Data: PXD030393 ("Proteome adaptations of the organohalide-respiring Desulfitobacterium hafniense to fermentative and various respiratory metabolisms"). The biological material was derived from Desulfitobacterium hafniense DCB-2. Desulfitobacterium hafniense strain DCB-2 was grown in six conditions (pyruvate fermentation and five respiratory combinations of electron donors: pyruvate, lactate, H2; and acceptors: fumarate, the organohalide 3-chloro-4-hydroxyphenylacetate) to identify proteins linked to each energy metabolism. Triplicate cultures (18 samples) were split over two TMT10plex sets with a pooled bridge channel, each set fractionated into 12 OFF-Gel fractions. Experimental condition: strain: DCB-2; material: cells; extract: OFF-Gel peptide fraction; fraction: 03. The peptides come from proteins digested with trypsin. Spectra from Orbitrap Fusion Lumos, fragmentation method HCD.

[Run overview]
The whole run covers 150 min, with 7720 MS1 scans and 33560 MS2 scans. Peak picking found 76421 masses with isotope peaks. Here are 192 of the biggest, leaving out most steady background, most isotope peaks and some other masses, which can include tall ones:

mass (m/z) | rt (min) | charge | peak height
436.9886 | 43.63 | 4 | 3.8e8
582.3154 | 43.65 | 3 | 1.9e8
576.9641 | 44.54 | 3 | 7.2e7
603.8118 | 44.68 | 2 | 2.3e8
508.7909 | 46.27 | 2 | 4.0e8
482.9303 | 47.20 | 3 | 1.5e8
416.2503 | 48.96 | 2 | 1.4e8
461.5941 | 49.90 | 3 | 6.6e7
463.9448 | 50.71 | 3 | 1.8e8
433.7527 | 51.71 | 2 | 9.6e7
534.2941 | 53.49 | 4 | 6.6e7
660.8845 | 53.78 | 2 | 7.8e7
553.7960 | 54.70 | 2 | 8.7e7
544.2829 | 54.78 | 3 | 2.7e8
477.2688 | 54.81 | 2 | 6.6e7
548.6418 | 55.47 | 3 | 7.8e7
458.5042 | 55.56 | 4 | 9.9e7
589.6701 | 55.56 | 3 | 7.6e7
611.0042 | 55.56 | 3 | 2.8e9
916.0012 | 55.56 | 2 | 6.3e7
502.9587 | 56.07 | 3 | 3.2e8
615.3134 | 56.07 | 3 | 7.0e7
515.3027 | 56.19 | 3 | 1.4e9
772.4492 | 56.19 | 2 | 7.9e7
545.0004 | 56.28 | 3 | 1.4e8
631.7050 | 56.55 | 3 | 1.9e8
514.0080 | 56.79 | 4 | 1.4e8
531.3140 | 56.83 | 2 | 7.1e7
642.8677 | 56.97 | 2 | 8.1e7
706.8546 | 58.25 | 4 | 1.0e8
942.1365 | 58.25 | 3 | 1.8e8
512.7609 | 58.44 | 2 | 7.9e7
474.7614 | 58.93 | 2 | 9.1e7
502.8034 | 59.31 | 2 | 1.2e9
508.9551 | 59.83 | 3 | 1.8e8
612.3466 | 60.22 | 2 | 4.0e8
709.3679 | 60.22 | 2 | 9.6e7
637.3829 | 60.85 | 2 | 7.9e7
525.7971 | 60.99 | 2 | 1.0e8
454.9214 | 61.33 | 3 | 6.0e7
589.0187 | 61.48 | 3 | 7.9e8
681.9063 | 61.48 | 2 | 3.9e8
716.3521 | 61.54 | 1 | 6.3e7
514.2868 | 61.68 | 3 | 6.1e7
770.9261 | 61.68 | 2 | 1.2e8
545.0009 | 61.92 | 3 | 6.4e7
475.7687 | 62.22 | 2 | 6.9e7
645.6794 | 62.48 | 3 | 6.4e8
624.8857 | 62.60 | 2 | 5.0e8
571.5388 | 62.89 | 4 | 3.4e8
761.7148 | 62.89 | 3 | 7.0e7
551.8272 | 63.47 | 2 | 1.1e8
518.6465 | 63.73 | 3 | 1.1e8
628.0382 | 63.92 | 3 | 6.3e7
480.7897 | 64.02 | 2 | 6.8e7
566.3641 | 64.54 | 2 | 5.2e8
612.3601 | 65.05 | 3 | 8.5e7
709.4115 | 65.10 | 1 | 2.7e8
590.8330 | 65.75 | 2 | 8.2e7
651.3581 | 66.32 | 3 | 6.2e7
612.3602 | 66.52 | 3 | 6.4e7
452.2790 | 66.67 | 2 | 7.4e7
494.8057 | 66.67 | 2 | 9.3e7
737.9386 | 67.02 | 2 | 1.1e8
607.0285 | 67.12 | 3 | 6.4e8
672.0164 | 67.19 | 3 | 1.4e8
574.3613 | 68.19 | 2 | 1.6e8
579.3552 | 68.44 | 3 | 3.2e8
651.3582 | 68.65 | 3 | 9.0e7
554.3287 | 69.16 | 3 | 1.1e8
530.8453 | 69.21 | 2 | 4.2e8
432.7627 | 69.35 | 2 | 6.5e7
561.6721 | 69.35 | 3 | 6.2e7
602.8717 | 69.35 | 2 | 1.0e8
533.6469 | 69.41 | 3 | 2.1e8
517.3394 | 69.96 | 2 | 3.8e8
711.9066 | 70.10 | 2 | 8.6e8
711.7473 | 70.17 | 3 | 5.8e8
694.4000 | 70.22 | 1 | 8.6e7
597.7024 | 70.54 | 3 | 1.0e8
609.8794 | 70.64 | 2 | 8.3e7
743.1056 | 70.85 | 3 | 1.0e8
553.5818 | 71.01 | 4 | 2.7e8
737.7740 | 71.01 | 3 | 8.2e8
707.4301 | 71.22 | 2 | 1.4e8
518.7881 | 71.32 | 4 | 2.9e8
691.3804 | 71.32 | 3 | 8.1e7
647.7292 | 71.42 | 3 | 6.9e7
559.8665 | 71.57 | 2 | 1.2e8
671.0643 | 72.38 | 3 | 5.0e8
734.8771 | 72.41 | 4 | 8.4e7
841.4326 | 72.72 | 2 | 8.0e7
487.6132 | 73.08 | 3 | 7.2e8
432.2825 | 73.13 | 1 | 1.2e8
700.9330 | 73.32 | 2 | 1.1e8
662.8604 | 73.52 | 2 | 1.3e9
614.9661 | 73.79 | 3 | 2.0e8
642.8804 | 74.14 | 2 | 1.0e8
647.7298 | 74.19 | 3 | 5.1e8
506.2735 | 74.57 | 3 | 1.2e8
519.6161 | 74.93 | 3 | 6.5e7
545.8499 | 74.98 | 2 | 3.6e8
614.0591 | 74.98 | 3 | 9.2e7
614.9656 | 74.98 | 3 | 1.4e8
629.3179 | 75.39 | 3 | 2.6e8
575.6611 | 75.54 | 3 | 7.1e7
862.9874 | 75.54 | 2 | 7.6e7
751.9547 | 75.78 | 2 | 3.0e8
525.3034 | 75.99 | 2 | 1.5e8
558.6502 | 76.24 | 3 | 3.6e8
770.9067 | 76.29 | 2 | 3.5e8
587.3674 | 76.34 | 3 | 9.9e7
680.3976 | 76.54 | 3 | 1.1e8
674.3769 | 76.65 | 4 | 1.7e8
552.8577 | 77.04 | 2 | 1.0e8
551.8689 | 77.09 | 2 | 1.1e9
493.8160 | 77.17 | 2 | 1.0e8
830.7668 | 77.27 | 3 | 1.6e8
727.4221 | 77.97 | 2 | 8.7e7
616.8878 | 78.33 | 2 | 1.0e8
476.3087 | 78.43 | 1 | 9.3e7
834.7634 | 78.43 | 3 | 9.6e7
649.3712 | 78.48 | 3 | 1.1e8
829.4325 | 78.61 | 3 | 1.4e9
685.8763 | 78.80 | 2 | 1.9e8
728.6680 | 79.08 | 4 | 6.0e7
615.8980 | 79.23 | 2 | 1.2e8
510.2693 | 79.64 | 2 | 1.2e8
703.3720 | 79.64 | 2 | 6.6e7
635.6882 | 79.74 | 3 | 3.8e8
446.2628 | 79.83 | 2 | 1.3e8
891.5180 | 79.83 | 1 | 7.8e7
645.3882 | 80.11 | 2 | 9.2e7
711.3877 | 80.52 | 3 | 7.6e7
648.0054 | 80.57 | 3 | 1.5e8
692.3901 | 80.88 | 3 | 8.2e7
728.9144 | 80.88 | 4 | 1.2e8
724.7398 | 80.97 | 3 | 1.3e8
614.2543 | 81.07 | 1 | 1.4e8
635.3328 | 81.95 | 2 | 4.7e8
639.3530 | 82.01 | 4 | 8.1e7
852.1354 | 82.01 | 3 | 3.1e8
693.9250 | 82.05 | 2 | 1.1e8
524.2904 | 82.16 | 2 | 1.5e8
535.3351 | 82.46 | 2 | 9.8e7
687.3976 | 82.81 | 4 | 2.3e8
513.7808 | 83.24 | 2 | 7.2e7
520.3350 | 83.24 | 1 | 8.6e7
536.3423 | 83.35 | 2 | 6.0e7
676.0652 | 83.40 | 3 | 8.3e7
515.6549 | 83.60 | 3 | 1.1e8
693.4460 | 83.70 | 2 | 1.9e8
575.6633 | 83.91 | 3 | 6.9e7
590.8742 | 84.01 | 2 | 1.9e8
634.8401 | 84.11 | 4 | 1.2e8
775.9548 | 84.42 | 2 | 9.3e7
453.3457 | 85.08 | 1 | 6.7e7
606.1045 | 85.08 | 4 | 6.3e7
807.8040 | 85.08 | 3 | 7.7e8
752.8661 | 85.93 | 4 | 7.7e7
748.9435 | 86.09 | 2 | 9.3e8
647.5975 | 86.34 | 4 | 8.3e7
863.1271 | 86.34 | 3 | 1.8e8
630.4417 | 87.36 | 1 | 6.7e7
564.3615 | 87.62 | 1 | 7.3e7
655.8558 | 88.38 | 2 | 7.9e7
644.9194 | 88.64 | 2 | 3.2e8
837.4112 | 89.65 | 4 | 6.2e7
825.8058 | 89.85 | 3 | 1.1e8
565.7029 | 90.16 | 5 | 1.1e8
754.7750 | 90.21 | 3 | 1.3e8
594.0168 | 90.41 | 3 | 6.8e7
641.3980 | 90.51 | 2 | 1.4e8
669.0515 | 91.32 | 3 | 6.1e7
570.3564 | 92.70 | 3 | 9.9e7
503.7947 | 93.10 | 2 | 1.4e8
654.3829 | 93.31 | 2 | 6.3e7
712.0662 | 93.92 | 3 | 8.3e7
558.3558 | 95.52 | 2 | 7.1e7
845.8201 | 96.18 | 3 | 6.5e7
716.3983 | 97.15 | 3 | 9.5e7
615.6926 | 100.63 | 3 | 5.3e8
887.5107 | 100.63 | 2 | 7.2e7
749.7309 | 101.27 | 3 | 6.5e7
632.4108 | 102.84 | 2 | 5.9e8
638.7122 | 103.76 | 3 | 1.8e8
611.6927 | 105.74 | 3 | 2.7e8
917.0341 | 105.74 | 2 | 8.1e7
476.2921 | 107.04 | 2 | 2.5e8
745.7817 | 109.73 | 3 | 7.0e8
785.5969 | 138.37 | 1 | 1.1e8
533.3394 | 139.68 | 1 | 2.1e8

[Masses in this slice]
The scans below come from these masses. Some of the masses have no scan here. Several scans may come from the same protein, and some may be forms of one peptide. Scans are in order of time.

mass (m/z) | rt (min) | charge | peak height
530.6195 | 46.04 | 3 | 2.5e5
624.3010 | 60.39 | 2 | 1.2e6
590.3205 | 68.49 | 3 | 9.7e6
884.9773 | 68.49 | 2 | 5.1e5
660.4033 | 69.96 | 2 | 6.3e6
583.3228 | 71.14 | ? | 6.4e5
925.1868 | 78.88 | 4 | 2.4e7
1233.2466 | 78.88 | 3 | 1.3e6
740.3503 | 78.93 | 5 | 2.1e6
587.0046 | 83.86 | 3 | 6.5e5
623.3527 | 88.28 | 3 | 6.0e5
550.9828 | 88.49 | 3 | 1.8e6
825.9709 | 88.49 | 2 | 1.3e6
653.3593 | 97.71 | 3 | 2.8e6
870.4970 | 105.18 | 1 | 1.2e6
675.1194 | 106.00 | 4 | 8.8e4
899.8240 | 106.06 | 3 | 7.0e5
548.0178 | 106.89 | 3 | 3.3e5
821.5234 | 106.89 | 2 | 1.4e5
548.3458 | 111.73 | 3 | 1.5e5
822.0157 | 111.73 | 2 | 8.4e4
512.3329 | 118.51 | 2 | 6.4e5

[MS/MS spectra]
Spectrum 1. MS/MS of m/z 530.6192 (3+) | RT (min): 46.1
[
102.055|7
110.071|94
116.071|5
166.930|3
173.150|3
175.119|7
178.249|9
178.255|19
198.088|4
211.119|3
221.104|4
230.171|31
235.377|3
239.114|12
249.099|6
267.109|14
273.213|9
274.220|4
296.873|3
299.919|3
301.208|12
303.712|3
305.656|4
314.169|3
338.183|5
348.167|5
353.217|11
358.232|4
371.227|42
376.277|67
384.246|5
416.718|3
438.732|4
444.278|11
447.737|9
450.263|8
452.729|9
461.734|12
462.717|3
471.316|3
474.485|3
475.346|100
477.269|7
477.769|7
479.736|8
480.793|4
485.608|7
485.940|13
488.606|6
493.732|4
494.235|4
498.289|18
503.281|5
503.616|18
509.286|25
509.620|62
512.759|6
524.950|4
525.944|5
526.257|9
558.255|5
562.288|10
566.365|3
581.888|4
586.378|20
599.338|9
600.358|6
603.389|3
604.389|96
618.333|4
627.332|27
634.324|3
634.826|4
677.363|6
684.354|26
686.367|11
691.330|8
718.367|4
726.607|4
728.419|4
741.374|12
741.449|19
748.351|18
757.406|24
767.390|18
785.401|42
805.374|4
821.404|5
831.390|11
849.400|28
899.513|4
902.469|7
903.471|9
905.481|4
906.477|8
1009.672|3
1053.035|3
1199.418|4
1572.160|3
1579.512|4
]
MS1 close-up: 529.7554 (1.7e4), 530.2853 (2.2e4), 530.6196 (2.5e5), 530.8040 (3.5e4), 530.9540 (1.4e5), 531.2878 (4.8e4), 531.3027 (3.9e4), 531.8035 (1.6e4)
Best hit: (tmt)-AM(ox)NEGTHEVK(tmt) (very high, 99%)
Source protein: Methyl-accepting chemotaxis sensory transducer (Dhaf_2112, B8FS10)
Peak assignments:
- y2, 475.35
- y3, 604.39
- immonium H, 110.07
- y1, 376.28
- y4++, 371.23
- b6-CH4SO, 785.40
- whole tag, 230.17
- b6, 849.40
- b4-CH4SO, 627.33
- b5-CH4SO, 684.35
- parent-CH4SO+++, 509.29
- y3-H2O, 586.38
- y4, 741.45
- b3-CH4SO, 498.29
- b5, 748.35
- internal HE, 267.11
- internal TH, 239.11
- b1, 301.21
- b6-H2O, 831.39
- b3, 562.29
- a1, 273.21
- b4, 691.33
- y6++, 450.26
- immonium E, 102.06
- internal HE-H2O, 249.10
- b8++, 558.26
- a6, 821.40
- b2-CH4SO, 384.25
- y6, 899.51
- b7++ M+1, 494.24
- internal TH-H2O, 221.10
- b7++, 493.73
- internal TH-CO, 211.12

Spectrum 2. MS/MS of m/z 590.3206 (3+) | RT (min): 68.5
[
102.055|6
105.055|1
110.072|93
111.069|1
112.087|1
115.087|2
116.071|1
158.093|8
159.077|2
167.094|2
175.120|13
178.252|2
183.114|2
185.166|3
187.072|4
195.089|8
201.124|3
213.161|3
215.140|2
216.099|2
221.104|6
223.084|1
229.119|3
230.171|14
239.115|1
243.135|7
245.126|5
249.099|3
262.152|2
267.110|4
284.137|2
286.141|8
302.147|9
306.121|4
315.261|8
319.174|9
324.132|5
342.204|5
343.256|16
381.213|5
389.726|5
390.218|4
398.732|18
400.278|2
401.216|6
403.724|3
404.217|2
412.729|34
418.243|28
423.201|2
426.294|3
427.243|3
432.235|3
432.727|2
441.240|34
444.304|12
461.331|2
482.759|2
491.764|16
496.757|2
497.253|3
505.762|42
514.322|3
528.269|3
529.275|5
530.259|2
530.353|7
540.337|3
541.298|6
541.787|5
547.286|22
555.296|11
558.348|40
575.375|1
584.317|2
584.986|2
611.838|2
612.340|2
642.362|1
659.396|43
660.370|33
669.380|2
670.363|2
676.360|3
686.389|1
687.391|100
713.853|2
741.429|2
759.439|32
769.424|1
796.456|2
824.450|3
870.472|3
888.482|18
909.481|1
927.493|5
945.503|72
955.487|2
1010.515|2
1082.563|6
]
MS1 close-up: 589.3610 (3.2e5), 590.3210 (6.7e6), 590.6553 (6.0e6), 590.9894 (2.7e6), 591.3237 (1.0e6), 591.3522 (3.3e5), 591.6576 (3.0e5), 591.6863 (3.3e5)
Best hit: (tmt)-ITNEHGEVLEVGSR (very high, 99%)
Source protein: Putative zinc-finger domain-containing protein (Dhaf_3163, B8G1D3)
Peak assignments:
- b4, 687.39
- immonium H, 110.07
- y9, 945.50
- a4, 659.40
- b7++, 505.76
- b3, 558.35
- b6++, 441.24
- b5++, 412.73
- y6, 660.37
- y7, 759.44
- y4, 418.24
- y5, 547.29
- y8, 888.48
- b1, 343.26
- whole tag, 230.17
- y1, 175.12
- b2, 444.30
- b8++, 555.30
- y3-NH3, 302.15
- y3, 319.17
- y1-NH3, 158.09
- internal GEV, 286.14
- a1, 315.26
- internal HG, 195.09
- internal LE, 243.14
- a3, 530.35
- y4-NH3, 401.22
- y10, 1082.56
- immonium E, 102.06
- y9-H2O, 927.49
- internal EHG, 324.13
- internal EVL, 342.20
- y2-NH3, 245.13
- y5-H2O, 529.28
- y10++, 541.79
- internal EHG-H2O, 306.12
- internal GE, 187.07
- internal EH, 267.11
- b5, 824.45
- internal EH-H2O, 249.10
- y8-H2O, 870.47
- internal VL, 213.16
- b6-H2O++, 432.24
- b3-H2O, 540.34
- b5-H2O++, 403.72
- b2-H2O, 426.29
- b10++, 676.36
- internal EV-CO, 201.12
- internal EV, 229.12
- internal VL-CO, 185.17
- b7-H2O++, 496.76
- y2, 262.15
- b9++ M+1, 612.34
- b9++, 611.84
- internal LE-CO, 215.14
- internal HG-CO, 167.09
- b4-NH3, 670.36
- a5, 796.46
- b4-H2O, 669.38
- internal TN, 216.10
- y5-NH3, 530.26
- internal GE-CO, 159.08
- b5-NH3++, 404.22
- internal HGEV, 423.20
- b6-NH3++, 432.73
- parent-H2O+++, 584.32
- y7-H2O, 741.43
- y13++, 713.85
- b7, 1010.52
- immonium R-NH3, 112.09
- y6-H2O, 642.36
- internal EH-CO, 239.12

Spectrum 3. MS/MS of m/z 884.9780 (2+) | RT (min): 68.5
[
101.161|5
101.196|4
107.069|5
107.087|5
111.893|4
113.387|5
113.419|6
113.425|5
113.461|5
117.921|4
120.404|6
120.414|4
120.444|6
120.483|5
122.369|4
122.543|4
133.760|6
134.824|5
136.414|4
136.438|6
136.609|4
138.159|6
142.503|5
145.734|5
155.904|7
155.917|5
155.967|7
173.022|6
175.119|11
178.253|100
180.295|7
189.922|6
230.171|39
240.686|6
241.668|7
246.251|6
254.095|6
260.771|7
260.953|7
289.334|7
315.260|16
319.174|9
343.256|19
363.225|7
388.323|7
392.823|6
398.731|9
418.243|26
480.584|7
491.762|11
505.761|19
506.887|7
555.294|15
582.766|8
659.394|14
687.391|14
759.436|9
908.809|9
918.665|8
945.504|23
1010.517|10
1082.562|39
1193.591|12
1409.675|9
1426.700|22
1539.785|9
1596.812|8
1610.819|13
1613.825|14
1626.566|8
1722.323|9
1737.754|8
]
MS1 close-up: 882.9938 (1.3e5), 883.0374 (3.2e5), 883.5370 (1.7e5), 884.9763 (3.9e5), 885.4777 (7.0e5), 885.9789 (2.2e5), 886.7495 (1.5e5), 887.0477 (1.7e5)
The same neutral mass as scan 2, at another charge and at about the same time. Shared peaks include that scan's b7++, b8++, y1, y3, y4, y7, y9 and y10.
Best hit: (tmt)-ITNEHGEVLEVGSR (very high, 99%)
Source protein: Putative zinc-finger domain-containing protein (Dhaf_3163, B8G1D3)
Peak assignments:
- whole tag, 230.17
- y10, 1082.56
- y4, 418.24
- y9, 945.50
- y13, 1426.70
- b7++, 505.76
- b1, 343.26
- a1, 315.26
- b8++, 555.29
- a4, 659.39
- b4, 687.39
- y11-H2O, 1193.59
- y1, 175.12
- b7, 1010.52
- y3, 319.17
- y7, 759.44
- y13-NH3, 1409.68

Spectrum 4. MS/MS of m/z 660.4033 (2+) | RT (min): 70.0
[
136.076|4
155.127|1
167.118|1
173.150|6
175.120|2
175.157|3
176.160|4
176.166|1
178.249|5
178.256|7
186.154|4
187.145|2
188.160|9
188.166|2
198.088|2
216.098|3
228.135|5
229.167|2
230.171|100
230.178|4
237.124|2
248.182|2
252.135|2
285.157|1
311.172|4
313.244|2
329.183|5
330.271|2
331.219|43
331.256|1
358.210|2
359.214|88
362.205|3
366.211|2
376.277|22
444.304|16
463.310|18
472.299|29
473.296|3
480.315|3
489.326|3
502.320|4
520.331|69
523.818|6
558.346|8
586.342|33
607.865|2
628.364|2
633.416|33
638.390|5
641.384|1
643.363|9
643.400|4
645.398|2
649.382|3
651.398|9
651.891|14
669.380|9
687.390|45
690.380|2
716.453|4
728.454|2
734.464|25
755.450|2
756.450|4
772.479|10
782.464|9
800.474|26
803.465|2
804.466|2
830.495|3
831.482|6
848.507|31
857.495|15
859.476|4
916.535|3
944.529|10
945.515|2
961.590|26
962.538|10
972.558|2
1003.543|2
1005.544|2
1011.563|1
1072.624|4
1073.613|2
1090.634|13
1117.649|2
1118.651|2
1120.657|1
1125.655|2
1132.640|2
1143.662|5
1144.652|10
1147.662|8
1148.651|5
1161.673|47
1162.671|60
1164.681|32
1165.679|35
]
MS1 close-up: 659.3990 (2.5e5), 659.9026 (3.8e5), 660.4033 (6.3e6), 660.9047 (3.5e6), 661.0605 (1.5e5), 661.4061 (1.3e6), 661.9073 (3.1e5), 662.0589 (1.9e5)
Best hit: (tmt)-EINTIGSK(tmt) (very high, 99%)
Source protein: YicC family protein (Dhaf_3896, B8FSC4)
Peak assignments:
- whole tag, 230.17
- b1, 359.21
- y3, 520.33
- b4, 687.39
- a1, 331.22
- b3, 586.34
- y4, 633.42
- y6, 848.51
- b2, 472.30
- y7, 961.59
- b5, 800.47
- y5, 734.46
- y1, 376.28
- y2, 463.31
- a2, 444.30
- b6, 857.50
- parent-NH3++, 651.89
- a5, 772.48
- b7, 944.53
- parent-H2O++, 651.40
- b4-H2O, 669.38
- b5-H2O, 782.46
- a3, 558.35
- y6-NH3, 831.48
- internal IN, 228.14
- internal INT, 329.18
- internal INT-H2O, 311.17
- y5-H2O, 716.45
- y3-H2O, 502.32
- y6-H2O, 830.50
- a7, 916.54
- internal NT, 216.10
- internal NT-H2O, 198.09

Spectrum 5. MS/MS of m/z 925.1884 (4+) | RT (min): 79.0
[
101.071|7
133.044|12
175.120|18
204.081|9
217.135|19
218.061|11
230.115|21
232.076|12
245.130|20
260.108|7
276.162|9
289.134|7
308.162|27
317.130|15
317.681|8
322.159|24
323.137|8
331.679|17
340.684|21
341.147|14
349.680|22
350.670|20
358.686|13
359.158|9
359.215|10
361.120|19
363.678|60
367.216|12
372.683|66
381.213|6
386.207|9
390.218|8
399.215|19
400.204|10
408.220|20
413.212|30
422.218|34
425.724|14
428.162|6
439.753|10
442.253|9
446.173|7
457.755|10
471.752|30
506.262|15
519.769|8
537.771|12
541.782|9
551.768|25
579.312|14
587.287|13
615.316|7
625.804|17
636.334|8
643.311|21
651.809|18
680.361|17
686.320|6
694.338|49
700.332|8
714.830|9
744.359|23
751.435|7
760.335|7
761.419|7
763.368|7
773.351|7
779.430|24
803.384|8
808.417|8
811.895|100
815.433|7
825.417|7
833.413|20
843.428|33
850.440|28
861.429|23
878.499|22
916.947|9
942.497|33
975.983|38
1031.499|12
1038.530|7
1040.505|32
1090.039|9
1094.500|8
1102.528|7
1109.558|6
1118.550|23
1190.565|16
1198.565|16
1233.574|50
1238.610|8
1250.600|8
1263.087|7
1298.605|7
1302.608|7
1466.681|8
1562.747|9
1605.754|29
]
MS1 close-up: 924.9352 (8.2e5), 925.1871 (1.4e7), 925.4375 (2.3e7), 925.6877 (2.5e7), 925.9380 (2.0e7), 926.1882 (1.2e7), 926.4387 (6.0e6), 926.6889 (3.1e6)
Best hit: (tmt)-EM(ox)HTVVC(cam)AEC(cam)GVETQVPFQPTSDRPVYC(cam)R (very high, 99%)
Source protein: Uncharacterized protein (Dhaf_4753, B8FYZ6)
Peak assignments:
- y13++, 811.90
- b4++, 372.68
- b4-H2O++, 363.68
- y10-NH3, 1233.57
- y5, 694.34
- y16++, 975.98
- b5++, 422.22
- b5, 843.43
- b6, 942.50
- y17++, 1040.51
- b6++, 471.75
- b5-H2O++, 413.21
- y13-NH3, 1605.75
- y6, 850.44
- b7++, 551.77
- b3++, 322.16
- b5-CH4SO, 779.43
- b4, 744.36
- y19++, 1118.55
- y14++, 861.43
- b6-CH4SO, 878.50
- internal TQ, 230.12
- b3, 643.31
- internal PF, 245.13
- y6-NH3, 833.41
- internal C(cam)AE, 361.12
- internal PF-CO, 217.14
- y1, 175.12
- b9++, 651.81
- b4-CH4SO, 680.36
- y10++, 625.80
- y20++, 1198.57
- internal C(cam)GV, 317.13
- b3-CH4SO, 579.31
- internal ETQ-H2O, 341.15
- y6++, 425.72
- b8++, 587.29
- immonium C(cam), 133.04
- y17-H2O++, 1031.50
- internal C(cam)A, 232.08
- internal C(cam)G, 218.06
- b1, 359.22
- internal C(cam)A-CO, 204.08
- b2-CH4SO, 442.25
- y15-NH3++, 916.95
- y18++, 1090.04
- internal ETQ, 359.16
- y10, 1250.60
- y13-NH3++, 803.38
- b9-CH4SO, 1238.61
- internal EC(cam)GV, 446.17
- b9, 1302.61
- y21++, 1263.09
- b5-H2O, 825.42
- b7, 1102.53
- b11++, 760.34
- internal VC(cam), 260.11
- a5, 815.43
- immonium Q, 101.07
- y12++, 763.37
- b7-CH4SO, 1038.53
- y22++, 1298.61
- a3, 615.32

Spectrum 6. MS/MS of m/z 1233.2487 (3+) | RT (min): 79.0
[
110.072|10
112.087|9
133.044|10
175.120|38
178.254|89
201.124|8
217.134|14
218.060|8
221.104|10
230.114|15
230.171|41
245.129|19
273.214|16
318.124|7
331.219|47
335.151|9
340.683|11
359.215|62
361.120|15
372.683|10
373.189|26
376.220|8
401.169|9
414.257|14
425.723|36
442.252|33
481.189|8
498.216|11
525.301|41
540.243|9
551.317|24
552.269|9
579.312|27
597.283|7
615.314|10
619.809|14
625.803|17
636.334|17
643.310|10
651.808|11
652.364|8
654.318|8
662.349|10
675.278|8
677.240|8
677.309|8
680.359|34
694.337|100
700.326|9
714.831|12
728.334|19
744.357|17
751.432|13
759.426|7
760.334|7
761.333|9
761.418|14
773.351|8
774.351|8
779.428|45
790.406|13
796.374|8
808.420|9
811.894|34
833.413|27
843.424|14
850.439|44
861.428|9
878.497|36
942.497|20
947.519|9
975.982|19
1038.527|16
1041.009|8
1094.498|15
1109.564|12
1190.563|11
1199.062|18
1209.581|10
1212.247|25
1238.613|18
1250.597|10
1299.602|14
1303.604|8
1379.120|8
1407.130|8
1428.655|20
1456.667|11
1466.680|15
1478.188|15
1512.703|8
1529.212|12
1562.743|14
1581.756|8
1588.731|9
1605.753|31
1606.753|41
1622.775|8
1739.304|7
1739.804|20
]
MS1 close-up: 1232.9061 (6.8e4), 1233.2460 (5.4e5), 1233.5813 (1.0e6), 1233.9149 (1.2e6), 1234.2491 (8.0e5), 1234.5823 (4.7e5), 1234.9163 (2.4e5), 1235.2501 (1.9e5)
The same neutral mass as scan 5, in a different charge state and at about the same time. Shared peaks include that scan's y5, y6, y6++, y10, y10++, y13++, y14++ and y16++.
Best hit: (tmt)-EM(ox)HTVVC(cam)AEC(cam)GVETQVPFQPTSDRPVYC(cam)R (very high, 99%)
Source protein: Uncharacterized protein (Dhaf_4753, B8FYZ6)
Peak assignments:
- y5, 694.34
- b1, 359.22
- a1, 331.22
- b5-CH4SO, 779.43
- y6, 850.44
- whole tag, 230.17
- y13-NH3 M+1, 1606.75
- y1, 175.12
- y6++, 425.72
- b6-CH4SO, 878.50
- y13++, 811.89
- b4-CH4SO, 680.36
- b2-CH4SO, 442.25
- y13-NH3, 1605.75
- b3-CH4SO, 579.31
- y6-NH3, 833.41
- internal PFQ, 373.19
- b6, 942.50
- y16++, 975.98
- b9-CH4SO, 1238.61
- y10++, 625.80
- b4, 744.36
- b7-CH4SO, 1038.53
- internal C(cam)AE, 361.12
- b5, 843.42
- b8-CH4SO, 1109.56
- y3, 498.22
- b9++, 651.81
- immonium H, 110.07
- b3, 643.31
- immonium C(cam), 133.04
- b4++, 372.68
- a3, 615.31
- y10, 1250.60
- y14++, 861.43
- immonium R-NH3, 112.09
- internal PTSD, 401.17
- y2, 335.15
- y3-NH3, 481.19
- y13, 1622.78
- y5-NH3, 677.31
- b11++, 760.33
- y4, 597.28
- y2-NH3, 318.12

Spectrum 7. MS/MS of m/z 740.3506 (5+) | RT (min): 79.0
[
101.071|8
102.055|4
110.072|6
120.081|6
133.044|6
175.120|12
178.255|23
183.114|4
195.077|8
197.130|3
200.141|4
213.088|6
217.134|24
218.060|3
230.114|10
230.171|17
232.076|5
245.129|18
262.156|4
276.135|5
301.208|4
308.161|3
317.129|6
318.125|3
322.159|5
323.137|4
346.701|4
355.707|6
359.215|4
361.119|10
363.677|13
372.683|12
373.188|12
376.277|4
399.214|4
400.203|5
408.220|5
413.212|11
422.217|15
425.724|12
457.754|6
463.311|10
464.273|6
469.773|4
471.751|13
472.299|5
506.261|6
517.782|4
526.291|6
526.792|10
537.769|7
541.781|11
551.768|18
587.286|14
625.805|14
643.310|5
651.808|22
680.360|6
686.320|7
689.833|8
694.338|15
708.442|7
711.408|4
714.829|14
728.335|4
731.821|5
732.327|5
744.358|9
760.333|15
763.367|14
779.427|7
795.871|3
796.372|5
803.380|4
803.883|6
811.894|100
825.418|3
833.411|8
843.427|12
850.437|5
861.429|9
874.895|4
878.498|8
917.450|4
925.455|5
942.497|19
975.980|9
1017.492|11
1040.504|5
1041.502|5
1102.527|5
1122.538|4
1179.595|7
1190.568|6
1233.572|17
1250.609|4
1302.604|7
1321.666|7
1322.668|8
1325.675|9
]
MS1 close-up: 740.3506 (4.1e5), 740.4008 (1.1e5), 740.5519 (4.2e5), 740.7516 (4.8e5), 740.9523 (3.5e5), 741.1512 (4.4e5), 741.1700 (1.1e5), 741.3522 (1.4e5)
The same neutral mass as scan 6, in a different charge state and at about the same time. Recurring here: scan 6's y5, y6, y6++, y10, y10++, y13++, y14++ and y16++.
Best hit: (tmt)-EM(ox)HTVVC(cam)AEC(cam)GVETQVPFQPTSDRPVYC(cam)R (very high, 99%)
Source protein: Uncharacterized protein (Dhaf_4753, B8FYZ6)
Peak assignments:
- y13++, 811.89
- internal PF-CO, 217.13
- b9++, 651.81
- b6, 942.50
- b7++, 551.77
- internal PF, 245.13
- y10-NH3, 1233.57
- whole tag, 230.17
- b5++, 422.22
- y5, 694.34
- b11++, 760.33
- y12++, 763.37
- y10++, 625.81
- b8++, 587.29
- b6++, 471.75
- b4-H2O++, 363.68
- b5, 843.43
- y1, 175.12
- internal PFQ, 373.19
- b4++, 372.68
- y6++, 425.72
- b5-H2O++, 413.21
- internal TQ, 230.11
- internal C(cam)AE, 361.12
- y16++, 975.98
- b4, 744.36
- y14++, 861.43
- y11++, 689.83
- b6-CH4SO, 878.50
- y6-NH3, 833.41
- immonium Q, 101.07
- b5-CH4SO, 779.43
- b9, 1302.60
- immonium H, 110.07
- immonium F, 120.08
- immonium C(cam), 133.04
- y13-NH3++ M+1, 803.88
- internal C(cam)GV, 317.13
- b4-CH4SO, 680.36
- b3, 643.31
- b10++ M+1, 732.33
- b3++, 322.16
- internal C(cam)A, 232.08
- b10++, 731.82
- y6, 850.44
- b7, 1102.53
- internal FQ, 276.14
- y17++, 1040.50
- y15++, 925.46
- y10, 1250.61
- b1, 359.22
- y13-NH3++, 803.38
- immonium E, 102.06
- internal C(cam)G, 218.06
- y2-NH3, 318.13
- internal VP, 197.13
- b5-H2O, 825.42

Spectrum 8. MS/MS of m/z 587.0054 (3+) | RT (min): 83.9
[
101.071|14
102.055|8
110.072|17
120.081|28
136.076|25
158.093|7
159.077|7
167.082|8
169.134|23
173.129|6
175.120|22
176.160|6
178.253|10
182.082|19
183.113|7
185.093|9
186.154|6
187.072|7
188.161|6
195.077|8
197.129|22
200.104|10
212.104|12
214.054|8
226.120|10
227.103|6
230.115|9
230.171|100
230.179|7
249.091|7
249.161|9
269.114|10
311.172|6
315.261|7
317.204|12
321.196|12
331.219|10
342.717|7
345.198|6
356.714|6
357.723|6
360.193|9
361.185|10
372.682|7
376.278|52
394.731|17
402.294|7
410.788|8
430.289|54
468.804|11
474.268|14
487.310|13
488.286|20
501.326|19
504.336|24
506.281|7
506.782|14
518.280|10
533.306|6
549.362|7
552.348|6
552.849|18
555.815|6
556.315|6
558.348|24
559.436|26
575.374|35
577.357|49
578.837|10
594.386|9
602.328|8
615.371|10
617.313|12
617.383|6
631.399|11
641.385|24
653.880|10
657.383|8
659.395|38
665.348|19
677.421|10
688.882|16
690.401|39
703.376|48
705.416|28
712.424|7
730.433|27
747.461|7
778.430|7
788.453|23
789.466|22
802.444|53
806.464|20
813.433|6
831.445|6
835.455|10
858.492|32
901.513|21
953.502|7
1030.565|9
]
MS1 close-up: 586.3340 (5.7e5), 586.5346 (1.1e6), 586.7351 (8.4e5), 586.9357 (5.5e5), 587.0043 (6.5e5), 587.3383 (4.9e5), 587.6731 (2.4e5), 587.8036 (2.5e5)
Best hit: (tmt)-TVAGTAQVVTQLGER (very high, 99%)
Source protein: Methyl-accepting chemotaxis sensory transducer (Dhaf_2112, B8FS10)
Peak assignments:
- whole tag, 230.17
- b2, 430.29
- y7, 802.44
- y6, 703.38
- b5, 659.40
- b7, 858.49
- b6, 730.43
- b5-H2O, 641.39
- b4, 558.35
- y1, 175.12
- y8, 901.51
- b3, 501.33
- y9-NH3++, 506.78
- immonium Q, 101.07
- y4, 474.27
- internal AGT-H2O, 212.10
- a5, 631.40
- b1, 331.22
- y3, 361.19
- internal AGT, 230.12
- immonium E, 102.06
- y5, 602.33
- y9-H2O++, 506.28
- y1-NH3, 158.09
- a2, 402.29
- b6-H2O, 712.42

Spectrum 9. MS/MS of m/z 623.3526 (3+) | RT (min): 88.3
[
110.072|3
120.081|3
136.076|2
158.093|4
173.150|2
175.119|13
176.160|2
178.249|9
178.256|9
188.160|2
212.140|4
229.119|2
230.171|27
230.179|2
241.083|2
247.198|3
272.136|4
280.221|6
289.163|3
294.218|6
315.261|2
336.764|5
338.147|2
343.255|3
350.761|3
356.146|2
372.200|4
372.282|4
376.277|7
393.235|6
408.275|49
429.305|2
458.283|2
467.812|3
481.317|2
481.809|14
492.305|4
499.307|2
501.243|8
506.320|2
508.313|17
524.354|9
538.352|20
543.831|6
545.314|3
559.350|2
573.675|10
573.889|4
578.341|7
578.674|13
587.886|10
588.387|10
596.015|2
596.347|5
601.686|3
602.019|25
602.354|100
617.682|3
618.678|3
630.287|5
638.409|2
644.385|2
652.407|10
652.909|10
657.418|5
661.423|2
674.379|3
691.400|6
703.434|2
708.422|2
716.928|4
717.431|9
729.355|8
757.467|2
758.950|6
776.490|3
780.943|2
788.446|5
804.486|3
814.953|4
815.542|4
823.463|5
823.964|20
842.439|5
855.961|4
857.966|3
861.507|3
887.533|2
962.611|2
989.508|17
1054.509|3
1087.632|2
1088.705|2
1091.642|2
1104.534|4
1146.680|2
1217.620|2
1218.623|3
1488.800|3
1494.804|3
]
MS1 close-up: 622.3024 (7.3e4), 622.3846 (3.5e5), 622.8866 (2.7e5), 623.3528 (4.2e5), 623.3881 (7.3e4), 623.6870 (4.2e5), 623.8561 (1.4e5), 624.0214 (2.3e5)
Best hit: (tmt)-K(tmt)LDFLVQ(deam)EM(ox)NR (very high, 99%)
Source protein: YicC family protein (Dhaf_3896, B8FSC4)
Peak assignments:
- b3++, 408.28
- whole tag, 230.17
- parent-CH4SO+++, 602.02
- b5++, 538.35
- y8-CH4SO, 989.51
- b4++, 481.81
- y1, 175.12
- b7++ M+1, 652.91
- b6++ M+1, 588.39
- b6++, 587.89
- b7++, 652.41
- y6-CH4SO, 729.36
- y4-CH4SO, 501.24
- b1++, 294.22
- y7-CH4SO, 842.44
- y5-CH4SO, 630.29
- b3, 815.54
- y3-CH4SO, 372.20
- y1-NH3, 158.09
- b8++, 716.93
- y2-NH3, 272.14
- y9-CH4SO, 1104.53
- parent-NH3+++, 617.68
- immonium F, 120.08
- b2++, 350.76
- y2, 289.16
- y10-CH4SO M+1, 1218.62
- b4, 962.61
- y10-CH4SO, 1217.62
- b8-NH3++, 708.42

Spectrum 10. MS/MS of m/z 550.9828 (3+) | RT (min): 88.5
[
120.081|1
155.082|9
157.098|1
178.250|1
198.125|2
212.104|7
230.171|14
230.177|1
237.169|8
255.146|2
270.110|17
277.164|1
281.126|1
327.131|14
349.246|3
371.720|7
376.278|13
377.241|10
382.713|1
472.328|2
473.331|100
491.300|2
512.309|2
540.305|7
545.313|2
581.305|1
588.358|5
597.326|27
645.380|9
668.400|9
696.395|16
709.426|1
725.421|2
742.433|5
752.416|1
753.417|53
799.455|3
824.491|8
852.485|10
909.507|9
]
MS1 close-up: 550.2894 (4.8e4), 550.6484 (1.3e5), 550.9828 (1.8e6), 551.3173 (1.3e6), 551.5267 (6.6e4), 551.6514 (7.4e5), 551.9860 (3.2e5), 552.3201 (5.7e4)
Best hit: (tmt)-FYGVGVGPGDPK(tmt) (very high, 99%)
Source protein: Precorrin-2 C20-methyltransferase (Dhaf_1297, B8G235)
Peak assignments:
- y2, 473.33
- b5, 753.42
- b3, 597.33
- internal PGD, 270.11
- b4, 696.40
- whole tag, 230.17
- internal GPGD, 327.13
- y1, 376.28
- b1, 377.24
- b6, 852.49
- internal GP, 155.08
- a4, 668.40
- y4, 645.38
- b7, 909.51
- a6, 824.49
- y2++, 237.17
- b2, 540.31
- internal GPG, 212.10
- y5++, 371.72
- y5, 742.43
- y3, 588.36
- a1, 349.25
- y6, 799.46
- a2, 512.31
- a5, 725.42
- internal GV, 157.10
- immonium F, 120.08

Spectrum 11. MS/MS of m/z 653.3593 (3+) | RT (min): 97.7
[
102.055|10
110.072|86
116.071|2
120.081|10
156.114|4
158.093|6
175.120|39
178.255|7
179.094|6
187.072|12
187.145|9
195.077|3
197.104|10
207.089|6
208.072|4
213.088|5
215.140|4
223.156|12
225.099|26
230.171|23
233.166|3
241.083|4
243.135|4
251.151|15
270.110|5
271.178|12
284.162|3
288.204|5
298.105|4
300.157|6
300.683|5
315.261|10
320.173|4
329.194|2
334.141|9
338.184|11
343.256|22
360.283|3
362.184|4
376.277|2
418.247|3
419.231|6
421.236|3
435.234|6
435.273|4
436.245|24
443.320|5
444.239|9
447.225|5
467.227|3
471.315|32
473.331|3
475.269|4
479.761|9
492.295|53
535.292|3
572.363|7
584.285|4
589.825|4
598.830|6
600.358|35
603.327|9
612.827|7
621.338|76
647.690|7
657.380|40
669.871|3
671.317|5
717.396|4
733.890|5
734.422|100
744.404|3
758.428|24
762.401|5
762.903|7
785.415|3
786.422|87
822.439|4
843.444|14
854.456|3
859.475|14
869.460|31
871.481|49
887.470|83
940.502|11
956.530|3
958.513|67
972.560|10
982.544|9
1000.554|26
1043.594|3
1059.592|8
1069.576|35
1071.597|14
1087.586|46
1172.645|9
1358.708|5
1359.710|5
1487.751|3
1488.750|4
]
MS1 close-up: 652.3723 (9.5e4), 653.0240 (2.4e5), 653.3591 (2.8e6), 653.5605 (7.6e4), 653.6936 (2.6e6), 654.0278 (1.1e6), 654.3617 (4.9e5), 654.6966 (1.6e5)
Best hit: (tmt)-LQEGETLSHLEGFIR (very high, 99%)
Source protein: Putative zinc-finger domain-containing protein (Dhaf_3163, B8G1D3)
Peak assignments:
- y6, 734.42
- b5, 786.42
- immonium H, 110.07
- b6, 887.47
- y5, 621.34
- y8, 958.51
- y4, 492.30
- y7, 871.48
- b8, 1087.59
- b4, 657.38
- y1, 175.12
- b8-H2O, 1069.58
- b3, 600.36
- b2, 471.32
- b6-H2O, 869.46
- b7, 1000.55
- internal SH, 225.10
- a5, 758.43
- y7++, 436.25
- whole tag, 230.17
- b1, 343.26
- internal HL, 251.15
- y9, 1071.60
- a6, 859.48
- internal EG, 187.07
- y2-NH3, 271.18
- internal HL-CO, 223.16
- internal LSH, 338.18
- y8-H2O, 940.50
- a7, 972.56
- a1, 315.26
- internal SH-CO, 197.10
- immonium E, 102.06
- immonium F, 120.08
- y5-H2O, 603.33
- y10, 1172.65
- internal EGF, 334.14
- b7-H2O, 982.54
- internal TL-CO, 187.15
- y8++, 479.76
- a8, 1059.59
- parent-NH3+++, 647.69
- a3, 572.36
- b9++, 612.83
- b12++ M+1, 762.90
- y1-NH3, 158.09
- internal LEG, 300.16
- internal SH-H2O, 207.09
- b12++, 762.40
- y12 M+1, 1359.71
- y2, 288.20
- internal LEGF, 447.23
- y12, 1358.71
- a2, 443.32
- b11++, 733.89
- y6-NH3, 717.40
- internal LE, 243.14
- internal TL, 215.14
- internal LSH-H2O, 320.17
- y13 M+1, 1488.75
- y4-NH3, 475.27
- y3, 435.27
- y13, 1487.75
- y3-NH3, 418.25
- y7-NH3, 854.46
- internal SHLE, 467.23

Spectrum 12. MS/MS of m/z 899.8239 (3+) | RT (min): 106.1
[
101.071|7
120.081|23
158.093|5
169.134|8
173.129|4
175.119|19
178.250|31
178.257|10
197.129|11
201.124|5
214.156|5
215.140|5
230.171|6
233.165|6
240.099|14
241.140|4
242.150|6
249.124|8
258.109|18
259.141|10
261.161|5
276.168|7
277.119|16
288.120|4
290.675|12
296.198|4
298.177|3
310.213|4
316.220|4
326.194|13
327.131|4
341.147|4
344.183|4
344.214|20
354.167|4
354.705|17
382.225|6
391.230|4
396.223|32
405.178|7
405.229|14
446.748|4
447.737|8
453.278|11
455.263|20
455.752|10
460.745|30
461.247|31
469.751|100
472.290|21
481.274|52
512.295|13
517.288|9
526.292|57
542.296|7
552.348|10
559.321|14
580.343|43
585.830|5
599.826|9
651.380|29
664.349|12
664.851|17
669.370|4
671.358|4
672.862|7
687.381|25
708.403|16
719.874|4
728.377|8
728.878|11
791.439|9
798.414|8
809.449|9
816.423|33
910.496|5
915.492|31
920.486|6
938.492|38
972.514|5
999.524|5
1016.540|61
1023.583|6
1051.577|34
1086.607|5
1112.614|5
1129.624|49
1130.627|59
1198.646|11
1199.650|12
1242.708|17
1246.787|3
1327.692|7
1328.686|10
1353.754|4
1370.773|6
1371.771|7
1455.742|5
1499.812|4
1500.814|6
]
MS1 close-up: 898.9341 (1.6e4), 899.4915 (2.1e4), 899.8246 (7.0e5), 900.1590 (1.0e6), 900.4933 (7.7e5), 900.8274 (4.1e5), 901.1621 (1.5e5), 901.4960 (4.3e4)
Best hit: (tmt)-NHVAGTELFEQIITVEQSPVTR (very high, 99%)
Source protein: UvrABC system protein A (Dhaf_2265, B8FST5)
Peak assignments:
- b7++, 469.75
- y9, 1016.54
- y10 M+1, 1130.63
- b8++, 526.29
- b2, 481.27
- y10, 1129.62
- b3, 580.34
- b7, 938.49
- b8, 1051.58
- y7, 816.42
- b6-H2O++, 396.22
- b7-H2O++ M+1, 461.25
- y8, 915.49
- b7-H2O++, 460.75
- b4, 651.38
- y6, 687.38
- immonium F, 120.08
- y4, 472.29
- y4-NH3, 455.26
- b1, 344.21
- y1, 175.12
- internal EQ, 258.11
- y11, 1242.71
- b5++, 354.71
- b10++ M+1, 664.85
- internal FE, 277.12
- b5, 708.40
- y5, 559.32
- internal EQ-H2O, 240.10
- b6++, 405.23
- b4++, 326.19
- b9 M+1, 1199.65
- b3++, 290.68
- b10++, 664.35
- internal PV, 197.13
- b11++ M+1, 728.88
- a2, 453.28
- b9, 1198.65
- a3, 552.35
- b10 M+1, 1328.69
- y2-NH3, 259.14
- b8-H2O++, 517.29
- b6, 809.45
- b6-H2O, 791.44
- b9++, 599.83
- internal PV-CO, 169.13
- internal FE-CO, 249.12
- b11++, 728.38
- y7-H2O, 798.41
- y12 M+1, 1371.77
- internal FEQ, 405.18
- immonium Q, 101.07
- y2, 276.17
- b10, 1327.69
- y5-NH3, 542.30
- internal LF-CO, 233.17
- internal QI, 242.15
- y13 M+1, 1500.81
- b7-H2O, 920.49
- y12, 1370.77
- whole tag, 230.17
- a8, 1023.58
- internal TV, 201.12
- internal IT, 215.14
- internal LF, 261.16
- y1-NH3, 158.09
- internal QI-CO, 214.16
- b11, 1455.74
- a7, 910.50
- internal TEL, 344.18
- y12-NH3, 1353.75
- internal TV-CO, 173.13
- internal GTE, 288.12
- y13, 1499.81
- b2++, 241.14
- y6-H2O, 669.37
- a1, 316.22
- internal PVT, 298.18

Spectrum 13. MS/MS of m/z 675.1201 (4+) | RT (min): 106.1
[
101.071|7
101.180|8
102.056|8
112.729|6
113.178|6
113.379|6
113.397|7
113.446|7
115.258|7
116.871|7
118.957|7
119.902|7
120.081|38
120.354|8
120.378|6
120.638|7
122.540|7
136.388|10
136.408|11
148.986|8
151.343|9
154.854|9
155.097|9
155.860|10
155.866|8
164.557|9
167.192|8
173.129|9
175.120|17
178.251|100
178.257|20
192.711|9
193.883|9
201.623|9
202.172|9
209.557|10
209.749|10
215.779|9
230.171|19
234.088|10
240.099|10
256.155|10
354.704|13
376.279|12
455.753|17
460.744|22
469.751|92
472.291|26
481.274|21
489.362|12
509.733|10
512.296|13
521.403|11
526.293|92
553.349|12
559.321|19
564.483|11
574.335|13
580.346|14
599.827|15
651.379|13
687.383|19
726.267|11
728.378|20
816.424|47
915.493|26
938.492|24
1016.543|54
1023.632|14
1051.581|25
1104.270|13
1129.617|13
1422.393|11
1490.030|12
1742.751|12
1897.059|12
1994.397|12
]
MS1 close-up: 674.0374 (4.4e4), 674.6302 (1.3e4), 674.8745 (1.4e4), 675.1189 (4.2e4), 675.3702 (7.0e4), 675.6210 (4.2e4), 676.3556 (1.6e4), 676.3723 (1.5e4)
Same neutral mass as scan 12, at another charge and at about the same time. Recurring here: that scan's y1, y4, y5, y6, y7, y8, y9 and y10.
Best hit: (tmt)-NHVAGTELFEQIITVEQSPVTR (very high, 99%)
Source protein: UvrABC system protein A (Dhaf_2265, B8FST5)
Peak assignments:
- b7++, 469.75
- b8++, 526.29
- y9, 1016.54
- y7, 816.42
- immonium F, 120.08
- y8, 915.49
- y4, 472.29
- b8, 1051.58
- b7, 938.49
- b7-H2O++, 460.74
- b2, 481.27
- b11++, 728.38
- whole tag, 230.17
- y5, 559.32
- y6, 687.38
- y1, 175.12
- b9++, 599.83
- b3, 580.35
- b4, 651.38
- b5++, 354.70
- y10, 1129.62
- immonium E, 102.06
- immonium Q, 101.07

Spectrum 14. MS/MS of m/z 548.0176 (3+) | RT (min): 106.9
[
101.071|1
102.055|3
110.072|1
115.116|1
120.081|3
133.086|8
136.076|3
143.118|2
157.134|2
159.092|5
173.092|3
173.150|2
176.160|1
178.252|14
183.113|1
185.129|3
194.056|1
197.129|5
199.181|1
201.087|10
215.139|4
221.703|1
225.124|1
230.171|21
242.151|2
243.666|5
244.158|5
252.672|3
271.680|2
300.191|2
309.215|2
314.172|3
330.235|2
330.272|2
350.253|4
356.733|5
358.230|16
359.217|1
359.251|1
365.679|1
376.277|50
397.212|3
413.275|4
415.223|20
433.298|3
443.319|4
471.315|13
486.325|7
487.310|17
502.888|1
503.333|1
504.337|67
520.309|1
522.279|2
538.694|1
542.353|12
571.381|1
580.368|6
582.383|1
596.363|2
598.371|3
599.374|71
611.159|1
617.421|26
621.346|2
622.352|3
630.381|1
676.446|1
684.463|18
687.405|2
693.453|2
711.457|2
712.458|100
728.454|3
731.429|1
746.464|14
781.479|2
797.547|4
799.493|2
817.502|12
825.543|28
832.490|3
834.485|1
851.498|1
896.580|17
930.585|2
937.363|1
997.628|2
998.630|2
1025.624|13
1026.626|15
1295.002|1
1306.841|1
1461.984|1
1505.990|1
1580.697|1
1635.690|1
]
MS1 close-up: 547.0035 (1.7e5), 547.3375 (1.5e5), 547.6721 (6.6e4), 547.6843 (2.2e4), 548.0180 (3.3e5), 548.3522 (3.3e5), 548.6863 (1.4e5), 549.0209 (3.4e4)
Best hit: (tmt)-QIAGLIAEIQK(tmt) (very high, 99%)
Source protein: Methyl-accepting chemotaxis sensory transducer (Dhaf_2112, B8FS10)
Peak assignments:
- b5, 712.46
- b4, 599.37
- y2, 504.34
- y1, 376.28
- b6, 825.54
- y3, 617.42
- whole tag, 230.17
- a5, 684.46
- y2-NH3, 487.31
- b7, 896.58
- b1, 358.23
- b8 M+1, 1026.63
- y4, 746.46
- b8, 1025.62
- b2, 471.32
- y5, 817.50
- b3, 542.35
- internal AE, 201.09
- y2-H2O, 486.33
- y2-NH3++, 244.16
- a6, 797.55
- a2, 443.32
- y2++, 252.67
- y4-H2O, 728.45
- internal AE-CO, 173.09
- immonium E, 102.06
- internal IA, 185.13
- internal IAE, 314.17
- a1, 330.24
- a8 M+1, 998.63
- internal IA-CO, 157.13
- y5-H2O, 799.49
- a8, 997.63
- y6, 930.59
- internal IQ, 242.15
- y3++, 309.22
- a4, 571.38
- y1-NH3, 359.25
- immonium Q, 101.07

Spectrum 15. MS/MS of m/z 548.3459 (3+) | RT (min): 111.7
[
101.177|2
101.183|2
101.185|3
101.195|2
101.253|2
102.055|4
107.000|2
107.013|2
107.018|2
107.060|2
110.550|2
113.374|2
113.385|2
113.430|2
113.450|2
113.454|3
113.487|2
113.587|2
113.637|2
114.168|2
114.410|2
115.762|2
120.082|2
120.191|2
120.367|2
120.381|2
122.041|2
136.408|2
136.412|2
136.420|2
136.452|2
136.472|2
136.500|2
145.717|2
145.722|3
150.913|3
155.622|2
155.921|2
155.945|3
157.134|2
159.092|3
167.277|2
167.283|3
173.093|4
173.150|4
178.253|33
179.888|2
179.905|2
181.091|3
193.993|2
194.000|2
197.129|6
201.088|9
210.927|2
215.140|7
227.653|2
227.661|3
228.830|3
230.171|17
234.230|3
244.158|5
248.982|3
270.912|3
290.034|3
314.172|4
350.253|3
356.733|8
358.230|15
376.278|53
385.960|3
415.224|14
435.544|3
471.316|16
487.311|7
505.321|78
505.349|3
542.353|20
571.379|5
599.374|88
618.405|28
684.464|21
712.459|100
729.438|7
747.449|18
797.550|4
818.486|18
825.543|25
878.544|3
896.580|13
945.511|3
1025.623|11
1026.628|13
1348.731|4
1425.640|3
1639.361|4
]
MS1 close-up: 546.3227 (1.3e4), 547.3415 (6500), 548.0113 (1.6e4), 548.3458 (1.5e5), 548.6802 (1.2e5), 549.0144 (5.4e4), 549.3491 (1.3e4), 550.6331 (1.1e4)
Relative to scan 14, the neutral mass is about 0.98 Da heavier. Shared peaks include that scan's b2, b3, b4, b5, b6, b7, b8 and y1. Moved by the same mass: scan 14's y2 to 505.32, y3 to 618.41, y4 to 747.45, y5 to 818.49.
Best hit: (tmt)-QIAGLIAEIQ(deam)K(tmt) (very high, 99%)
Source protein: Methyl-accepting chemotaxis sensory transducer (Dhaf_2112, B8FS10)
Peak assignments:
- b5, 712.46
- b4, 599.37
- y2, 505.32
- y1, 376.28
- y3, 618.41
- b6, 825.54
- a5, 684.46
- b3, 542.35
- y5, 818.49
- y4, 747.45
- whole tag, 230.17
- b2, 471.32
- b1, 358.23
- b8 M+1, 1026.63
- b7, 896.58
- b8, 1025.62
- internal AE, 201.09
- y4-H2O, 729.44
- y2-H2O, 487.31
- a4, 571.38
- immonium E, 102.06
- internal AE-CO, 173.09
- a6, 797.55
- internal IAE, 314.17

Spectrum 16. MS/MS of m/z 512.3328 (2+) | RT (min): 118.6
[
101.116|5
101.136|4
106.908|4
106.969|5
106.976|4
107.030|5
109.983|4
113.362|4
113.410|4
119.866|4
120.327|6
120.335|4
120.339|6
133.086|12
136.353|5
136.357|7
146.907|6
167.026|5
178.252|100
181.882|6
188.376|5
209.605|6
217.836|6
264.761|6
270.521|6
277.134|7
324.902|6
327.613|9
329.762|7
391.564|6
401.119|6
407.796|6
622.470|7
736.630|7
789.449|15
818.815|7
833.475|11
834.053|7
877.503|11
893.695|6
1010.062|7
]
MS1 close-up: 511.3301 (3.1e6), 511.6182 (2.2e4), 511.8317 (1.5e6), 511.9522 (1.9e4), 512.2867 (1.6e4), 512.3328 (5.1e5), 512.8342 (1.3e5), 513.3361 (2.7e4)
Best hit: not identified

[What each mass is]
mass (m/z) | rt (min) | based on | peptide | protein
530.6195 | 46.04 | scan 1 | (tmt)-AM(ox)NEGTHEVK(tmt) | Methyl-accepting chemotaxis sensory transducer (B8FS10)
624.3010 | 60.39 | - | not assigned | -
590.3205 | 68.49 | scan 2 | (tmt)-ITNEHGEVLEVGSR | Putative zinc-finger domain-containing protein (B8G1D3)
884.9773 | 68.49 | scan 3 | (tmt)-ITNEHGEVLEVGSR | Putative zinc-finger domain-containing protein (B8G1D3)
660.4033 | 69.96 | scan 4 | (tmt)-EINTIGSK(tmt) | YicC family protein (B8FSC4)
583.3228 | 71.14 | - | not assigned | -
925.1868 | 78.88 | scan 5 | (tmt)-EM(ox)HTVVC(cam)AEC(cam)GVETQVPFQPTSDRPVYC(cam)R | Uncharacterized protein (B8FYZ6)
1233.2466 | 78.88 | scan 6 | (tmt)-EM(ox)HTVVC(cam)AEC(cam)GVETQVPFQPTSDRPVYC(cam)R | Uncharacterized protein (B8FYZ6)
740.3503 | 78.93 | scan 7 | (tmt)-EM(ox)HTVVC(cam)AEC(cam)GVETQVPFQPTSDRPVYC(cam)R | Uncharacterized protein (B8FYZ6)
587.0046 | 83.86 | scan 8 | (tmt)-TVAGTAQVVTQLGER | Methyl-accepting chemotaxis sensory transducer (B8FS10)
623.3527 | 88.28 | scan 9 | (tmt)-K(tmt)LDFLVQ(deam)EM(ox)NR | YicC family protein (B8FSC4)
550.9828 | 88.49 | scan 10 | (tmt)-FYGVGVGPGDPK(tmt) | Precorrin-2 C20-methyltransferase (B8G235)
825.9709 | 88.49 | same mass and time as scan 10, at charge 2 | (tmt)-FYGVGVGPGDPK(tmt) | Precorrin-2 C20-methyltransferase (B8G235)
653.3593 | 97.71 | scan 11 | (tmt)-LQEGETLSHLEGFIR | Putative zinc-finger domain-containing protein (B8G1D3)
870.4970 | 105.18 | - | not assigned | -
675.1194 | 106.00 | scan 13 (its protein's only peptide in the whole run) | (tmt)-NHVAGTELFEQIITVEQSPVTR | UvrABC system protein A (B8FST5) (rests on one peptide)
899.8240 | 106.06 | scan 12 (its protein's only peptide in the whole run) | (tmt)-NHVAGTELFEQIITVEQSPVTR | UvrABC system protein A (B8FST5) (rests on one peptide)
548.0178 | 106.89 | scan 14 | (tmt)-QIAGLIAEIQK(tmt) | Methyl-accepting chemotaxis sensory transducer (B8FS10)
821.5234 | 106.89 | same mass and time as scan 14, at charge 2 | (tmt)-QIAGLIAEIQK(tmt) | Methyl-accepting chemotaxis sensory transducer (B8FS10)
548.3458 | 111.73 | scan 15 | (tmt)-QIAGLIAEIQ(deam)K(tmt) | Methyl-accepting chemotaxis sensory transducer (B8FS10)
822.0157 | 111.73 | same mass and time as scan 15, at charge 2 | (tmt)-QIAGLIAEIQ(deam)K(tmt) | Methyl-accepting chemotaxis sensory transducer (B8FS10)
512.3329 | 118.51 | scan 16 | not assigned | -

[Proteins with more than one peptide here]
- Scans 1, 8, 14 and 15: 3 peptides of Methyl-accepting chemotaxis sensory transducer (Dhaf_2112, B8FS10). These scans cover residues 369-383, 442-452 and 460-469 of its 571 residues.
- Scans 2, 3 and 11: 2 peptides of Putative zinc-finger domain-containing protein (Dhaf_3163, B8G1D3). These scans cover residues 314-328 and 464-477 of its 525 residues.
- Scans 4 and 9: 2 peptides of YicC family protein (Dhaf_3896, B8FSC4). These scans cover residues 243-261 of its 289 residues.